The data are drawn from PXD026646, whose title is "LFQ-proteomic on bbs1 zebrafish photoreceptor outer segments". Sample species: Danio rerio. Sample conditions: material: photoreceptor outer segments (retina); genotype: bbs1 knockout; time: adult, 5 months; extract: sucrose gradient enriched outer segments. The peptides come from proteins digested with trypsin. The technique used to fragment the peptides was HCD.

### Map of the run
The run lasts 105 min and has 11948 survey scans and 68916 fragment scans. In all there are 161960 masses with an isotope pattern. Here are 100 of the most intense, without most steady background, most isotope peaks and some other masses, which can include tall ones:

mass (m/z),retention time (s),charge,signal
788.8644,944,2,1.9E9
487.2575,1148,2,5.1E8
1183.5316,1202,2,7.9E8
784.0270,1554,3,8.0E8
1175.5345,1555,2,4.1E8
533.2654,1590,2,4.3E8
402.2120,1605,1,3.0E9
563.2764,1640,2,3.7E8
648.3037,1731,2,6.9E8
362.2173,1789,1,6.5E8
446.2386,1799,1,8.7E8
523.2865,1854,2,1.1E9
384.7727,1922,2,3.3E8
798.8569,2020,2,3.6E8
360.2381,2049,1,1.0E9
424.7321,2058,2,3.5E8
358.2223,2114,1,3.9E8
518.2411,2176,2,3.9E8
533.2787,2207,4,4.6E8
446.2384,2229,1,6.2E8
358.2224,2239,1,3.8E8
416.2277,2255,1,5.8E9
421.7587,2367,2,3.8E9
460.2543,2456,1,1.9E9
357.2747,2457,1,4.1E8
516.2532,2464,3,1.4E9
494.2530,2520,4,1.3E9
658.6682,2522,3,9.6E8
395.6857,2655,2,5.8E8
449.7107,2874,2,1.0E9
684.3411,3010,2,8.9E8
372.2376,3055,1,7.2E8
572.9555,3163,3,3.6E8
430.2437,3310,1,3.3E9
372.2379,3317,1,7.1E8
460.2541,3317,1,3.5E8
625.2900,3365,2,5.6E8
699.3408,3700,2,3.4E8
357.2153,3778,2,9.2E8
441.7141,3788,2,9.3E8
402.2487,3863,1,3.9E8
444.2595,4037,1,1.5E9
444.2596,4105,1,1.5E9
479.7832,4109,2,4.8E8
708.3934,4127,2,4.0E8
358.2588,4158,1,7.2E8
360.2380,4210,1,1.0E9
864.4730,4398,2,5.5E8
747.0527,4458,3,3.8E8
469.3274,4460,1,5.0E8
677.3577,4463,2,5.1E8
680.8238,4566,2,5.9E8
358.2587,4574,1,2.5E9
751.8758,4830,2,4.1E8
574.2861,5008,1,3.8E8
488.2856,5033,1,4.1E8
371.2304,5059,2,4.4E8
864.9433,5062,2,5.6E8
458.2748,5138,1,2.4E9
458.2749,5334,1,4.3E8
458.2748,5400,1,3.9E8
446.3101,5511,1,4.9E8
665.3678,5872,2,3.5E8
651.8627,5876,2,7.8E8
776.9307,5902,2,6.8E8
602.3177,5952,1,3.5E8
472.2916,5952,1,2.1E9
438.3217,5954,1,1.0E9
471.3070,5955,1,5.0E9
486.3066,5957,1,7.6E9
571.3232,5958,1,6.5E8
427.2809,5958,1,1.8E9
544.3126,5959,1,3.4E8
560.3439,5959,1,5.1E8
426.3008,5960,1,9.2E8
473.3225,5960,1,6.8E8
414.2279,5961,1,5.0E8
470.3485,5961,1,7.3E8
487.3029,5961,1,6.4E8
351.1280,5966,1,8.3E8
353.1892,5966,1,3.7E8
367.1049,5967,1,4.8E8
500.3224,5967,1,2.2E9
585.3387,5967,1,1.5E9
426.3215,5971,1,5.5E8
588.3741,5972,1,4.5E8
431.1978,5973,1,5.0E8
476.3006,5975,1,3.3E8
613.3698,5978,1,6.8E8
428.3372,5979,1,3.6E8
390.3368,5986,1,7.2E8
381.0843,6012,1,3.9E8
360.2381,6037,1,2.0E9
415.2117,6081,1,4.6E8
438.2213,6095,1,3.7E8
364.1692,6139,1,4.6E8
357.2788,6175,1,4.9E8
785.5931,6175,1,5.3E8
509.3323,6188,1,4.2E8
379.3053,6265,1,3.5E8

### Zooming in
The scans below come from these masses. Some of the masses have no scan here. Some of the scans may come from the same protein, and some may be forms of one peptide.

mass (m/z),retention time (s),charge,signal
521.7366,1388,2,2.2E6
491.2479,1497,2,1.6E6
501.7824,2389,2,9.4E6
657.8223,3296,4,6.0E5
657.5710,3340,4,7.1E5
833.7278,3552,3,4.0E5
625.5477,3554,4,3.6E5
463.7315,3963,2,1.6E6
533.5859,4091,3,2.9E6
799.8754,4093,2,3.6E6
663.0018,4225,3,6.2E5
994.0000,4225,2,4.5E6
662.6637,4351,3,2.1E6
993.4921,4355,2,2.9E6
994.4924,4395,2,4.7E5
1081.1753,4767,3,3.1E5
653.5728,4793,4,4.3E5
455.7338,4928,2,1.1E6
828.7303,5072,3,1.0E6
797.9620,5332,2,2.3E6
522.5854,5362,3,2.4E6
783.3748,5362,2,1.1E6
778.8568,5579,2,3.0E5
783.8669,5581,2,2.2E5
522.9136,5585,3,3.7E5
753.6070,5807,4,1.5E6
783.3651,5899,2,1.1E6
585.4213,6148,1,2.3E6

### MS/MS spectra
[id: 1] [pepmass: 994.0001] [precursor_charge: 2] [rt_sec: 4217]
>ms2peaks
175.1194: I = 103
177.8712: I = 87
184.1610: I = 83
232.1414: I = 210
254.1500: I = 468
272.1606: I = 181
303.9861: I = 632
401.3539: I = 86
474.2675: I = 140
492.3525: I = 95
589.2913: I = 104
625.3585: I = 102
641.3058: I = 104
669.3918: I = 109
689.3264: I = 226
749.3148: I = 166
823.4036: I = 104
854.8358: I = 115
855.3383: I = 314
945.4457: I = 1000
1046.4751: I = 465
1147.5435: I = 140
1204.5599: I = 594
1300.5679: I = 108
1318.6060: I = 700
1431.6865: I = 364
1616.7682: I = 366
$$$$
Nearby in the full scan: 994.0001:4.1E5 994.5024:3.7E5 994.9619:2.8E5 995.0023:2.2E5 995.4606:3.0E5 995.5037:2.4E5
Candidate: ASLVGQLNGTTPVC(+57.02)DEIGR (prob. 99%)
Source protein: Mitochondrial-processing peptidase subunit beta (uqcrc1, Q6PBH6)
Assigned peaks: 175.12 y1; 232.14 y2; 254.15 b3-H2O; 272.16 b3; 474.27 y4; 589.29 y5; 669.39 b7; 945.45 y8; 1147.54 y10; 1204.56 y11; 1318.61 y12; 1431.69 y13; 1616.77 y15

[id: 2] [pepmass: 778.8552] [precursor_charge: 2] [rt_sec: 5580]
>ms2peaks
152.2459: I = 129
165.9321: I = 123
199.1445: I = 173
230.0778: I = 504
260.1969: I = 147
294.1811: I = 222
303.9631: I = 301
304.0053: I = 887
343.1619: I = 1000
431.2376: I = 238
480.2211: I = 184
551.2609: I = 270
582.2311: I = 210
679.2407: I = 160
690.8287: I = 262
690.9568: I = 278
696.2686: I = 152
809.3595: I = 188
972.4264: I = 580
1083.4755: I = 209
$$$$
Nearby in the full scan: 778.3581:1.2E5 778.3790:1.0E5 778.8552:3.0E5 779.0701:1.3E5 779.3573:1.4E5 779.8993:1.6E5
Candidate: NDLLEYINC(+47.98)HFK (prob. 90%)
Source protein: Mitochondrial-processing peptidase subunit beta (uqcrc1, Q6PBH6)
Assigned peaks: 230.08 b2; 294.18 y2; 343.16 b3; 431.24 y3; 582.23 y4; 679.24 y5-NH3; 696.27 y5; 809.36 y6; 972.43 y7; 1083.48 y8-H2O

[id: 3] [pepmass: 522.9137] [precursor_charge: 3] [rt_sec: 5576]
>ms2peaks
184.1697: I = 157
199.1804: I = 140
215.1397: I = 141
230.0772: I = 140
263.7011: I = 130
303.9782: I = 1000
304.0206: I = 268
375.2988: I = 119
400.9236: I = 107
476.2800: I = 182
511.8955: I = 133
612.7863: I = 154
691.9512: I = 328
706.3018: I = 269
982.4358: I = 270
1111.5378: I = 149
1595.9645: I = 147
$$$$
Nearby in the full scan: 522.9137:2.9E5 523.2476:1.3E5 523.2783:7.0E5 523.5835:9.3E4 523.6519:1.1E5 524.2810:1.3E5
Compared with scan 2, this peptide measures about 10.02 Da heavier. The peaks in common include that scan's b2. Shifted by that mass: that scan's y5 to 706.30, y7 to 982.44.
Candidate: NDLLEYIN(+0.98)C(+57.02)HFK (prob. 85%)
Source protein: Mitochondrial-processing peptidase subunit beta (uqcrc1, Q6PBH6)
Assigned peaks: 230.08 b2; 612.79 y9^2+; 706.30 y5; 982.44 y7

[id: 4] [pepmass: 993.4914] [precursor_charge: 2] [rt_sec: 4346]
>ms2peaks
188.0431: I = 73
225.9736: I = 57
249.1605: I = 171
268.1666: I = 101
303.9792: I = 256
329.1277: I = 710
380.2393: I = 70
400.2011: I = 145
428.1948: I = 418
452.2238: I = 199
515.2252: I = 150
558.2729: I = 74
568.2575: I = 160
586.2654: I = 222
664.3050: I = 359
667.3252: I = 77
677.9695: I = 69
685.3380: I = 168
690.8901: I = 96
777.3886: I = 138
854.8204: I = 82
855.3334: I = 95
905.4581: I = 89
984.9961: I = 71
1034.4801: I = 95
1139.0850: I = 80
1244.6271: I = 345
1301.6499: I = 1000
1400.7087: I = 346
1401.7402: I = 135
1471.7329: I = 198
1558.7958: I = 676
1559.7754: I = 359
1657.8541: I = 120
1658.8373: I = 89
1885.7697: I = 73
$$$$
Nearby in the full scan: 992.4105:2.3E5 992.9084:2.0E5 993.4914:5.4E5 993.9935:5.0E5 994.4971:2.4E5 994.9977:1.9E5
Candidate: C(+57.02)PAVSAVGPIEQLPDYNR (prob. 99%)
Source protein: Mitochondrial-processing peptidase subunit beta (uqcrc1, Q6PBH6)
Assigned peaks: 268.17 internal-PAV; 329.13 b3; 400.20 a4; 428.19 b4; 452.22 y3; 515.23 b5; 558.27 a6; 568.26 b6-H2O; 586.27 b6; 664.31 y5; 667.33 b7-H2O; 685.34 b7; 777.39 y6; 905.46 y7; 1034.48 y8; 1244.63 y10; 1301.65 y11; 1400.71 y12; 1401.74 b14-H2O; 1471.73 y13; 1558.80 y14; 1657.85 y15

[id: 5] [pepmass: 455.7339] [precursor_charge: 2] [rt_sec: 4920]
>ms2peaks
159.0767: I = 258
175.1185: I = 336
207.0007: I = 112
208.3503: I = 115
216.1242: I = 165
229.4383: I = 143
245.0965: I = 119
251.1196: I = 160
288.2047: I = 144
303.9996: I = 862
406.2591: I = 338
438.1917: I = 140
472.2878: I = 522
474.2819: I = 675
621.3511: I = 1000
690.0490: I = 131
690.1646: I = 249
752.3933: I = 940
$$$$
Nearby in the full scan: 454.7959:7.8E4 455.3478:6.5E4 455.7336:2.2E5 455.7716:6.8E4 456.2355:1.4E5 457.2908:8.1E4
Candidate: SAMFWLR (prob. 99%)
Source protein: Mitochondrial-processing peptidase subunit beta (uqcrc1, Q6PBH6)
Assigned peaks: 159.08 b2; 175.12 y1; 288.20 y2; 474.28 y3; 621.35 y4; 752.39 y5

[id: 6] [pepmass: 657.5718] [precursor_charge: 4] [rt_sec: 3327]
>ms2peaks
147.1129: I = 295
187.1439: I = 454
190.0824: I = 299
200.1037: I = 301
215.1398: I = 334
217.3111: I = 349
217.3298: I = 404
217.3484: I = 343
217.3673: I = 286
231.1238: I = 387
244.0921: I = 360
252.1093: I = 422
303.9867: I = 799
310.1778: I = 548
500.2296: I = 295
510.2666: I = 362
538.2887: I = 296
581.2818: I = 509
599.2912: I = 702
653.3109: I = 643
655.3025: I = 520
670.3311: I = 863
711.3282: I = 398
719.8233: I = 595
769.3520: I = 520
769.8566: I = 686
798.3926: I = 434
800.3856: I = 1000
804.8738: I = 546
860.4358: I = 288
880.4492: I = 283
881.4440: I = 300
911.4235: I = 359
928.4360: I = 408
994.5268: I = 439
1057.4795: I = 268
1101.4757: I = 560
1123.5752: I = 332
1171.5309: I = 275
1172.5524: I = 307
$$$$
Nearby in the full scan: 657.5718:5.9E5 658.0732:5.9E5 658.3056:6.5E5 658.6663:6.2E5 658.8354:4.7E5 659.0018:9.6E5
Candidate: KHPQSALEQAVESM(+15.99)GGHLNAYTSR (prob. 60%)
Source protein: Mitochondrial-processing peptidase subunit beta (uqcrc1, Q6PBH6), if the peptide is right
Assigned peaks: 510.27 b9^2+; 653.31 p-NH3^4+; 655.30 y12^2+; 711.33 y6; 719.82 y13^2+; 769.35 y14^2+; 769.86 y14^2+ isotope; 804.87 y15^2+; 1172.55 y22-H2O^2+
Likely also present: NHFTVAQNEQFDEVYK (3+, m/z 656.97): 147.11 y1; 252.11 b2; 310.18 y2; 538.29 y4; 599.29 b5; 670.33 b6; 798.39 b7; 800.39 y6; 928.44 y7; 1057.48 y8; 1171.53 y9

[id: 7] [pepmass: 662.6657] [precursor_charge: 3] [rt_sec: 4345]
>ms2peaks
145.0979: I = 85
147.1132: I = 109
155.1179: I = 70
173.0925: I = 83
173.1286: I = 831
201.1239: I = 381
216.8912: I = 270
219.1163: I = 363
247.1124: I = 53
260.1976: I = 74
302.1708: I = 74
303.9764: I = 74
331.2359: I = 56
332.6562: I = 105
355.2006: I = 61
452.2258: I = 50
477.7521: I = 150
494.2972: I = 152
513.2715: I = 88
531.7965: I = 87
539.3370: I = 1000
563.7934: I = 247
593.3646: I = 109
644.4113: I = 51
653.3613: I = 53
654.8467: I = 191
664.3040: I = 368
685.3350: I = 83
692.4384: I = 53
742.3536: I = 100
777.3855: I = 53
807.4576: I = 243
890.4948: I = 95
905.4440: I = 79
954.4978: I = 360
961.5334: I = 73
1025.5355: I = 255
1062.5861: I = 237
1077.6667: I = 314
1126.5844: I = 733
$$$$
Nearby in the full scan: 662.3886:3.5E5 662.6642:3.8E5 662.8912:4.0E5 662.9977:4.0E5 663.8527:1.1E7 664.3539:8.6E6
Same neutral mass as scan 4, at another charge and at about the same time. The peaks in common include scan 4's b7, y3, y5, y6 and y7.
Candidate: C(+57.02)PAVSAVGPIEQLPDYNR (prob. 90%)
Source protein: Mitochondrial-processing peptidase subunit beta (uqcrc1, Q6PBH6)
Assigned peaks: 332.66 y5^2+; 452.23 y3; 664.30 y5; 685.34 b7; 742.35 b8; 777.39 y6; 905.44 y7

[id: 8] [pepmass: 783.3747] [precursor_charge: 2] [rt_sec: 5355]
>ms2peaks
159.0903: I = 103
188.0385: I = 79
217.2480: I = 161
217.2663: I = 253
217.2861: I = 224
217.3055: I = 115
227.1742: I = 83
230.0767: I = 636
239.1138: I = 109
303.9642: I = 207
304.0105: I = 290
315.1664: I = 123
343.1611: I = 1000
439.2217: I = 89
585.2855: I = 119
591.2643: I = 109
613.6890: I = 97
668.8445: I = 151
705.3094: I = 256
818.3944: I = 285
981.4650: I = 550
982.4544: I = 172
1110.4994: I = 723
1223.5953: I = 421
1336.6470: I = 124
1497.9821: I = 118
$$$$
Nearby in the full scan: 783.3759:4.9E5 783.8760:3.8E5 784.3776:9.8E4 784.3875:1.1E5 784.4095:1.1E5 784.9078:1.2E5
Relative to scan 3, this peptide measures about 0.98 Da lighter. The peaks in common include that scan's b2. Shifted by that mass: scan 3's y5 to 705.31, y7 to 981.47.
Candidate: NDLLEYINC(+57.02)HFK (prob. 99%)
Source protein: Mitochondrial-processing peptidase subunit beta (uqcrc1, Q6PBH6)
Assigned peaks: 227.17 internal-LL; 230.08 b2; 315.17 a3; 343.16 b3; 439.22 b4-NH3; 585.29 b5; 591.26 y4; 668.84 y10^2+; 705.31 y5; 818.39 y6; 981.47 y7; 1110.50 y8; 1223.60 y9; 1336.65 y10

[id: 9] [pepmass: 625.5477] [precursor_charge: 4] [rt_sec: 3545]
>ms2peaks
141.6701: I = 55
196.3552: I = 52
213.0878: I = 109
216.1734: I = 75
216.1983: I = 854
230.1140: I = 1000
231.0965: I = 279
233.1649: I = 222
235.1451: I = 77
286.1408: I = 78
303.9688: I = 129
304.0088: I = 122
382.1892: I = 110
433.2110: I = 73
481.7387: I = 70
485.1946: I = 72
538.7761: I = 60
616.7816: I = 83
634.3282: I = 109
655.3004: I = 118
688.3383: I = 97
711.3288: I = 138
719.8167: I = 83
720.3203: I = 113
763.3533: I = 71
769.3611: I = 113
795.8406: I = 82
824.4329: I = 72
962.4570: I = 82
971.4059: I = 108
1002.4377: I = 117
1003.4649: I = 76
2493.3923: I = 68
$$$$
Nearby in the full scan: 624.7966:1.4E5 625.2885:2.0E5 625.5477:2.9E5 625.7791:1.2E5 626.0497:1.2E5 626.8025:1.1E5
Candidate: HPQSALEQAVESM(+15.99)GGHLNAYTSR (prob. 90%)
Source protein: Mitochondrial-processing peptidase subunit beta (uqcrc1, Q6PBH6)
Assigned peaks: 382.19 b7^2+; 481.74 b9^2+; 634.33 b6; 655.30 y12^2+; 711.33 y6; 719.82 y13^2+; 720.32 y13^2+ isotope; 769.36 y14^2+; 824.43 y7; 962.46 b9

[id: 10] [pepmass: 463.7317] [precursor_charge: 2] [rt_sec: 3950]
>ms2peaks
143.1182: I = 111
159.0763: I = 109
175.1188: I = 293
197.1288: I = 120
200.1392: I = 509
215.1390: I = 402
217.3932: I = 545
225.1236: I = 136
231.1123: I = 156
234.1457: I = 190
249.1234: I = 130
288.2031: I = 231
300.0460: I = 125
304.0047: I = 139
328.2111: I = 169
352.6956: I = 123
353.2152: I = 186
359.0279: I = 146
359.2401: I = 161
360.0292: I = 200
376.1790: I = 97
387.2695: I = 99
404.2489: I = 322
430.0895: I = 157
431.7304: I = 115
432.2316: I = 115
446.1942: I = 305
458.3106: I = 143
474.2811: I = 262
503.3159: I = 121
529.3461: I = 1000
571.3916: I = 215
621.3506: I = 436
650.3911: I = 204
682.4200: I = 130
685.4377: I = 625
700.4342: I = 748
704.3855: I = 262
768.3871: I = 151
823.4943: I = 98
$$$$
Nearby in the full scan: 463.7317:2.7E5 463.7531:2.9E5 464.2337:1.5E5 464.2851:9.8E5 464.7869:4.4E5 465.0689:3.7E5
Compared with scan 5, this peptide measures about 16.00 Da heavier. The peaks in common include that scan's b2, y1, y2, y3 and y4. Moved by the same mass: that scan's y5 to 768.39.
Candidate: SAM(+15.99)FWLR (prob. 99%)
Source protein: Mitochondrial-processing peptidase subunit beta (uqcrc1, Q6PBH6)
Assigned peaks: 159.08 b2; 175.12 y1; 288.20 y2; 376.18 y5-NH3^2+; 431.73 p-CH4SO^2+; 432.23 p-CH4SO^2+ isotope; 474.28 y3; 621.35 y4; 704.39 y5-CH4SO; 768.39 y5

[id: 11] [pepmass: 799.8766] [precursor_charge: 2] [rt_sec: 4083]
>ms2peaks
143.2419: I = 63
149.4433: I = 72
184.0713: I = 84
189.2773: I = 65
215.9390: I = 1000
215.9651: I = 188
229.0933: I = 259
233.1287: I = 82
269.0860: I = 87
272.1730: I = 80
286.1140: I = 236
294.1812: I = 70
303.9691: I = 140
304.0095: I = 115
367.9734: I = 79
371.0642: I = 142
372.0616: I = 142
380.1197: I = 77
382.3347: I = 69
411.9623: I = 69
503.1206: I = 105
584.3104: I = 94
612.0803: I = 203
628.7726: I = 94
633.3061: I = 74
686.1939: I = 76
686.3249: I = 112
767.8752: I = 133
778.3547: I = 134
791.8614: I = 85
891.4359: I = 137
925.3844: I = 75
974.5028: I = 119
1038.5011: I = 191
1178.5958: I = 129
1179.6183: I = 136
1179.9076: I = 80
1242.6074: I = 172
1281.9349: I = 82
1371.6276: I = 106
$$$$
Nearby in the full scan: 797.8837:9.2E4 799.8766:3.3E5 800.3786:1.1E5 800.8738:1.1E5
Candidate: NNGAGFFLEHM(+15.99)AFK (prob. 99%)
Source protein: Mitochondrial-processing peptidase subunit beta (uqcrc1, Q6PBH6)
Assigned peaks: 229.09 b2; 269.09 b3-NH3; 286.11 b3; 294.18 y2; 767.88 p-CH4SO^2+; 778.35 y6; 891.44 y7; 974.50 y8-CH4SO; 1038.50 y8; 1178.60 y10-CH4SO; 1242.61 y10

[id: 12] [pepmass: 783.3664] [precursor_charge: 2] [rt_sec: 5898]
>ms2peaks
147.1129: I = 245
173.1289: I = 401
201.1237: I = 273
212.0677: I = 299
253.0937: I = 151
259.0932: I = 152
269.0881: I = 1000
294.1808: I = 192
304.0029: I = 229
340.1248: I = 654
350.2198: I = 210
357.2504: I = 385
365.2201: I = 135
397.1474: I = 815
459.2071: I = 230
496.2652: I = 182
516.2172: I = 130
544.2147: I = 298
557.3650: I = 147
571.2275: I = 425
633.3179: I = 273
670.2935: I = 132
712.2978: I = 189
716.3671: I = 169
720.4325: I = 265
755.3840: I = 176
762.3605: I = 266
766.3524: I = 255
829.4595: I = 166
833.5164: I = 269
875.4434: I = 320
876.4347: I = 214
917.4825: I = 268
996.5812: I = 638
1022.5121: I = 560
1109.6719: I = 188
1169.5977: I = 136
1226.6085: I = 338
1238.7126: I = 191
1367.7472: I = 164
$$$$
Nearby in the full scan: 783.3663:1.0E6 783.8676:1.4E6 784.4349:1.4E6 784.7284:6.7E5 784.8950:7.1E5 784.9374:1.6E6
Candidate: N(-17.03)NGAGFFLEHMAFK (prob. 35%); else NN(-17.03)GAGFFLEHMAFK (prob. 35%)
Source protein: Mitochondrial-processing peptidase subunit beta (uqcrc1, Q6PBH6), if the peptide is right
Assigned peaks (first sequence): 147.11 y1; 212.07 b2; 269.09 b3; 294.18 y2; 340.12 b4; 365.22 y3; 397.15 b5; 516.22 a6; 544.21 b6; 633.32 y5; 762.36 y6; 875.44 y7; 1022.51 y8; 1226.61 y10

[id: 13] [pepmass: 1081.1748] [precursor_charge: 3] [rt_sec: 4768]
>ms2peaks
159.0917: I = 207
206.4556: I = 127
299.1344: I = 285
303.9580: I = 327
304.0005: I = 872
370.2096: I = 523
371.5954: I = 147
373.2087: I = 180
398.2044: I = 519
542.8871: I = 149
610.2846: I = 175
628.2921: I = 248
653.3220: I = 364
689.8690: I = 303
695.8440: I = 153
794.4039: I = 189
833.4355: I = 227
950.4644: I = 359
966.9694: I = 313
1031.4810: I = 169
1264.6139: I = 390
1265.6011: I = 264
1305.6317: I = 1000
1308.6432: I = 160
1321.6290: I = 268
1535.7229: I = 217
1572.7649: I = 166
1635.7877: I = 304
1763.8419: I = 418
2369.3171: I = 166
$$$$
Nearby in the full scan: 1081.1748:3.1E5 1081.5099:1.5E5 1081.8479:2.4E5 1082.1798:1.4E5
Candidate: none found

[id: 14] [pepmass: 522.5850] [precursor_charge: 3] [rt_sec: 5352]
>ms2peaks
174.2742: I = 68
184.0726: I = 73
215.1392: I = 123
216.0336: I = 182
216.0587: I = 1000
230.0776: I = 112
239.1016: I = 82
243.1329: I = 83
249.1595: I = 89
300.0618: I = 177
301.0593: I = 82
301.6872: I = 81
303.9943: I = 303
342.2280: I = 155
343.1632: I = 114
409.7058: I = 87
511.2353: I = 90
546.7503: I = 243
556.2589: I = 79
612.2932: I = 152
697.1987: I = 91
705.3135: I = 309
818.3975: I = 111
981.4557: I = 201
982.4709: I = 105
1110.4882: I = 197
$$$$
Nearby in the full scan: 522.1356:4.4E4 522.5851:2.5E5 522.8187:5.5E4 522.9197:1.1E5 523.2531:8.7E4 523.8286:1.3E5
Same neutral mass as scan 8, in a different charge state and at about the same time. Recurring here: that scan's b2, b3, y5, y6, y7 and y8.
Candidate: NDLLEYINC(+57.02)HFK (prob. 99%)
Source protein: Mitochondrial-processing peptidase subunit beta (uqcrc1, Q6PBH6)
Assigned peaks: 230.08 b2; 343.16 b3; 409.71 y6^2+; 546.75 y8-H2O^2+; 612.29 y9^2+; 705.31 y5; 818.40 y6; 981.46 y7; 1110.49 y8

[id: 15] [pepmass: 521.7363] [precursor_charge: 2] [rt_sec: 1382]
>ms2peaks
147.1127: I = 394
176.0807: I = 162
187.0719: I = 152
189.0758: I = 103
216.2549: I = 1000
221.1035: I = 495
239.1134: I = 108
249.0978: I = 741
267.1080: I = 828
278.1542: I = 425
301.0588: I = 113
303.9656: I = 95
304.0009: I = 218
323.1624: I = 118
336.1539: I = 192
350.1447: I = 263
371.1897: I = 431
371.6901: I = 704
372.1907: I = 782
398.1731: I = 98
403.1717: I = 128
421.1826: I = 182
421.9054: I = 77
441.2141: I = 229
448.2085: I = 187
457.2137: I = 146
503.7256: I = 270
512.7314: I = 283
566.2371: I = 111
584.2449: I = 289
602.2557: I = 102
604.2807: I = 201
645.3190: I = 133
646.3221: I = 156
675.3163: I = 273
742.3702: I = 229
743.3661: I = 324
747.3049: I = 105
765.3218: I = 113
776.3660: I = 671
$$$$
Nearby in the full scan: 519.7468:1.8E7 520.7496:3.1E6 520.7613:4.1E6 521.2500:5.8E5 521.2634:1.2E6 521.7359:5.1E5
Candidate: EHTAYYMK (prob. 99%)
Source protein: Mitochondrial-processing peptidase subunit beta (uqcrc1, Q6PBH6)
Assigned peaks: 147.11 y1; 239.11 a2; 249.10 b2-H2O; 267.11 b2; 278.15 y2; 336.15 internal-TAY; 350.14 b3-H2O; 398.17 internal-AYY; 421.18 b4-H2O; 441.21 y3; 448.21 y7-H2O^2+; 457.21 y7^2+; 512.73 p-H2O^2+; 584.24 b5-H2O; 602.26 b5; 604.28 y4; 675.32 y5; 747.30 b6-H2O; 765.32 b6; 776.37 y6

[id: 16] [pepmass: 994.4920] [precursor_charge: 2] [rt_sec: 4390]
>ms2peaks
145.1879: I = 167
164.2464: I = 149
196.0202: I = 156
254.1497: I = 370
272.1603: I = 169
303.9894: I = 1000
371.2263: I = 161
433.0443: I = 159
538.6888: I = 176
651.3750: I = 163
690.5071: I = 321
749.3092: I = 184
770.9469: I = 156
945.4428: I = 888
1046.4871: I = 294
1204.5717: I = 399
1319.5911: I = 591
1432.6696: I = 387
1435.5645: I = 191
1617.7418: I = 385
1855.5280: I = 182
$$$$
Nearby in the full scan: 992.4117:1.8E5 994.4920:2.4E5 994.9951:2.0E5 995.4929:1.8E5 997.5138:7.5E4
Relative to scan 1, this peptide measures about 0.98 Da heavier. The peaks in common include that scan's b3, y8 and y11. Shifted by that mass: that scan's y12 to 1319.59, y13 to 1432.67, y15 to 1617.74.
Candidate: ASLVGQLN(+0.98)GTTPVC(+57.02)DEIGR (prob. 90%)
Source protein: Mitochondrial-processing peptidase subunit beta (uqcrc1, Q6PBH6)
Assigned peaks: 254.15 b3-H2O; 272.16 b3; 371.23 b4; 651.38 b7-H2O; 945.44 y8; 1046.49 y9; 1204.57 y11; 1319.59 y12; 1432.67 y13; 1617.74 y15

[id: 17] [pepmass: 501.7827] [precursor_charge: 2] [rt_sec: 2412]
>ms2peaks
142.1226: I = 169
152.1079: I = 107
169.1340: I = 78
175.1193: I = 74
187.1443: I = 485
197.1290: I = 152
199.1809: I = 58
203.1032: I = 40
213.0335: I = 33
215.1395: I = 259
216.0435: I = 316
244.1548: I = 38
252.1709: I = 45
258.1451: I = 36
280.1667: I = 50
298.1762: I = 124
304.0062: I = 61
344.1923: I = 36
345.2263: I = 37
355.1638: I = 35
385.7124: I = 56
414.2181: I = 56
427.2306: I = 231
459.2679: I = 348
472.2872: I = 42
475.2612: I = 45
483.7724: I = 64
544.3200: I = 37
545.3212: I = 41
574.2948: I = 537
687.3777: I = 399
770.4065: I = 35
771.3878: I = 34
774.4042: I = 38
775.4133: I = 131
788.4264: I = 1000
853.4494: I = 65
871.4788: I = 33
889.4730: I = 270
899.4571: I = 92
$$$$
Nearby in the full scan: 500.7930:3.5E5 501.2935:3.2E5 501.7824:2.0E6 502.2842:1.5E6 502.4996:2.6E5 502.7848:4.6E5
Candidate: LTTLDNGLR (prob. 99%)
Source protein: Mitochondrial-processing peptidase subunit beta (uqcrc1, Q6PBH6)
Assigned peaks: 175.12 y1; 187.14 a2; 197.13 b2-H2O; 203.10 internal-TT; 215.14 b2; 298.18 b3-H2O; 344.19 y6^2+; 345.23 y3; 385.71 y7-H2O^2+; 459.27 y4; 574.29 y5; 687.38 y6; 788.43 y7; 889.47 y8

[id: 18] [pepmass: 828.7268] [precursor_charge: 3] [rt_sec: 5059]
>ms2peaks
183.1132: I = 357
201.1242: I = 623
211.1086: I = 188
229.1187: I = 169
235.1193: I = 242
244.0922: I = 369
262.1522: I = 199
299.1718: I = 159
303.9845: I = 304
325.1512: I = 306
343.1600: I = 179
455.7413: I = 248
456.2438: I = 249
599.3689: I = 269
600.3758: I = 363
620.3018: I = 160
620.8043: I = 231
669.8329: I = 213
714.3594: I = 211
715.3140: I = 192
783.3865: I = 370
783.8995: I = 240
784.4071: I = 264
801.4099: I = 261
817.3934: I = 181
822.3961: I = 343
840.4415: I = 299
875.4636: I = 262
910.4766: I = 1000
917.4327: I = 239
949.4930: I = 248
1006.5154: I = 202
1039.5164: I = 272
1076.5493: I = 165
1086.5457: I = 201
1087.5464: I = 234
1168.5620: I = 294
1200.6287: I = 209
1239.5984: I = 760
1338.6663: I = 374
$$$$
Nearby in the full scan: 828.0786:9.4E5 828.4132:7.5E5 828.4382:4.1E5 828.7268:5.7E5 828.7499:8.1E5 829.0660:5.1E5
Candidate: unassigned

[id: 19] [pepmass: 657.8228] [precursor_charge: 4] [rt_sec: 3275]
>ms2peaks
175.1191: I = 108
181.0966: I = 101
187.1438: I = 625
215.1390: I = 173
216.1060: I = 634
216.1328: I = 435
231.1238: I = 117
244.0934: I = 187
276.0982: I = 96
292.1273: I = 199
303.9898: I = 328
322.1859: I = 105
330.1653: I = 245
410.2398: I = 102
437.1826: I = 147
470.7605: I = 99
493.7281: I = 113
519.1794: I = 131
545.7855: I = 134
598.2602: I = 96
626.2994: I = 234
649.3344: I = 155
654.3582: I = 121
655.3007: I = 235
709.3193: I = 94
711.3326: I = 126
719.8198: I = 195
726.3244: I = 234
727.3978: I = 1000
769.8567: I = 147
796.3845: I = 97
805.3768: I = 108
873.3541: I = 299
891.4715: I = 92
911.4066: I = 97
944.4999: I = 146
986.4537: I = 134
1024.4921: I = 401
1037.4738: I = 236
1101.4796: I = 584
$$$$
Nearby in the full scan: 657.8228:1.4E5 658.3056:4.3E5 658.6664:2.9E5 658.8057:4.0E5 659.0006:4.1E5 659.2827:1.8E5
Candidate: KHPQSALEQAVESM(+15.99)GGHLNAYTSR as its M+1 isotope (prob. 90%)
Source protein: Mitochondrial-processing peptidase subunit beta (uqcrc1, Q6PBH6)
Assigned peaks: 175.12 y1; 545.79 b10^2+; 649.33 b6; 655.30 y12^2+; 711.33 y6; 719.82 y13^2+; 796.38 b15-H2O^2+; 805.38 b15^2+; 891.47 b8

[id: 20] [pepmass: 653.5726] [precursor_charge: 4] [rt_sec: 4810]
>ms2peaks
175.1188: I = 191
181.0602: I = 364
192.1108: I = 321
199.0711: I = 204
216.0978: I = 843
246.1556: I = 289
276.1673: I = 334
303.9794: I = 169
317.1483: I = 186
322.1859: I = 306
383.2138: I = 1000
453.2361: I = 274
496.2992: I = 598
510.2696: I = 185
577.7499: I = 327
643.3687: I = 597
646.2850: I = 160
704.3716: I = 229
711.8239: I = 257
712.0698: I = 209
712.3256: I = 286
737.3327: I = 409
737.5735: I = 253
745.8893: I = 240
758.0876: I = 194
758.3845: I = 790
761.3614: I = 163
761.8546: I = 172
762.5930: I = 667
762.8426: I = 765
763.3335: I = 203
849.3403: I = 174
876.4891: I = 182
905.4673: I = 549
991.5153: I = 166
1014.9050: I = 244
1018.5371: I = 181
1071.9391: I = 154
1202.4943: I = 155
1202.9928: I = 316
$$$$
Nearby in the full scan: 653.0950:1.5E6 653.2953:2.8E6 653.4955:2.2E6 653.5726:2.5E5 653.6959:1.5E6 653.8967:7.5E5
Candidate: KHPQSALEQAVESMGGHLNAYTSR (prob. 60%)
Source protein: Mitochondrial-processing peptidase subunit beta (uqcrc1, Q6PBH6), if the peptide is right
Assigned peaks: 175.12 y1; 510.27 b9^2+; 711.82 y13^2+; 712.33 y13^2+ isotope; 761.36 y14^2+

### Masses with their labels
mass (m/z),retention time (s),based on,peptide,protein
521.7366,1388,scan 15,EHTAYYMK,uqcrc1
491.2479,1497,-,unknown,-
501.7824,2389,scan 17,LTTLDNGLR,uqcrc1
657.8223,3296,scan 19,KHPQSALEQAVESM(+15.99)GGHLNAYTSR as its M+1 isotope,uqcrc1
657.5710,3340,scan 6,KHPQSALEQAVESM(+15.99)GGHLNAYTSR (uncertain),"uqcrc1, if the peptide is right"
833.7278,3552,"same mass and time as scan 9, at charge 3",HPQSALEQAVESM(+15.99)GGHLNAYTSR,uqcrc1
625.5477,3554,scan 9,HPQSALEQAVESM(+15.99)GGHLNAYTSR,uqcrc1
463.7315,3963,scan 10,SAM(+15.99)FWLR,uqcrc1
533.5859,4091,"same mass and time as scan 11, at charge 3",NNGAGFFLEHM(+15.99)AFK,uqcrc1
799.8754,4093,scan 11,NNGAGFFLEHM(+15.99)AFK,uqcrc1
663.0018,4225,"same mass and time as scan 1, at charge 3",ASLVGQLNGTTPVC(+57.02)DEIGR,uqcrc1
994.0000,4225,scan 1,ASLVGQLNGTTPVC(+57.02)DEIGR,uqcrc1
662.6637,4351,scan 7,C(+57.02)PAVSAVGPIEQLPDYNR,uqcrc1
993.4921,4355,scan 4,C(+57.02)PAVSAVGPIEQLPDYNR,uqcrc1
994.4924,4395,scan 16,ASLVGQLN(+0.98)GTTPVC(+57.02)DEIGR,uqcrc1
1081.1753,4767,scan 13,unknown,-
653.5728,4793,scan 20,KHPQSALEQAVESMGGHLNAYTSR (uncertain),"uqcrc1, if the peptide is right"
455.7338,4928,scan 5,SAMFWLR,uqcrc1
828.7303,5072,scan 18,unknown,-
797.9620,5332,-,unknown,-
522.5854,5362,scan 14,NDLLEYINC(+57.02)HFK,uqcrc1
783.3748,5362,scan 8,NDLLEYINC(+57.02)HFK,uqcrc1
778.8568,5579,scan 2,NDLLEYINC(+47.98)HFK,uqcrc1
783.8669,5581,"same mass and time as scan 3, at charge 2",NDLLEYIN(+0.98)C(+57.02)HFK,uqcrc1
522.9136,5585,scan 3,NDLLEYIN(+0.98)C(+57.02)HFK,uqcrc1
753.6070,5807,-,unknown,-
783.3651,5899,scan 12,N(-17.03)NGAGFFLEHMAFK (only a guess),"uqcrc1, if the peptide is right"
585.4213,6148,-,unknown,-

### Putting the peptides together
- Scans 1, 2, 3, 4, 5, 7, 8, 9, 10, 11, 14, 15, 16, 17 and 19: 9 peptides of Mitochondrial-processing peptidase subunit beta (uqcrc1, Q6PBH6). These scans cover residues 44-52, 80-93, 97-128, 208-219, 391-409, 447-464 and 467-473 of its 474 residues. Scans 6, 12 and 20 may belong here too.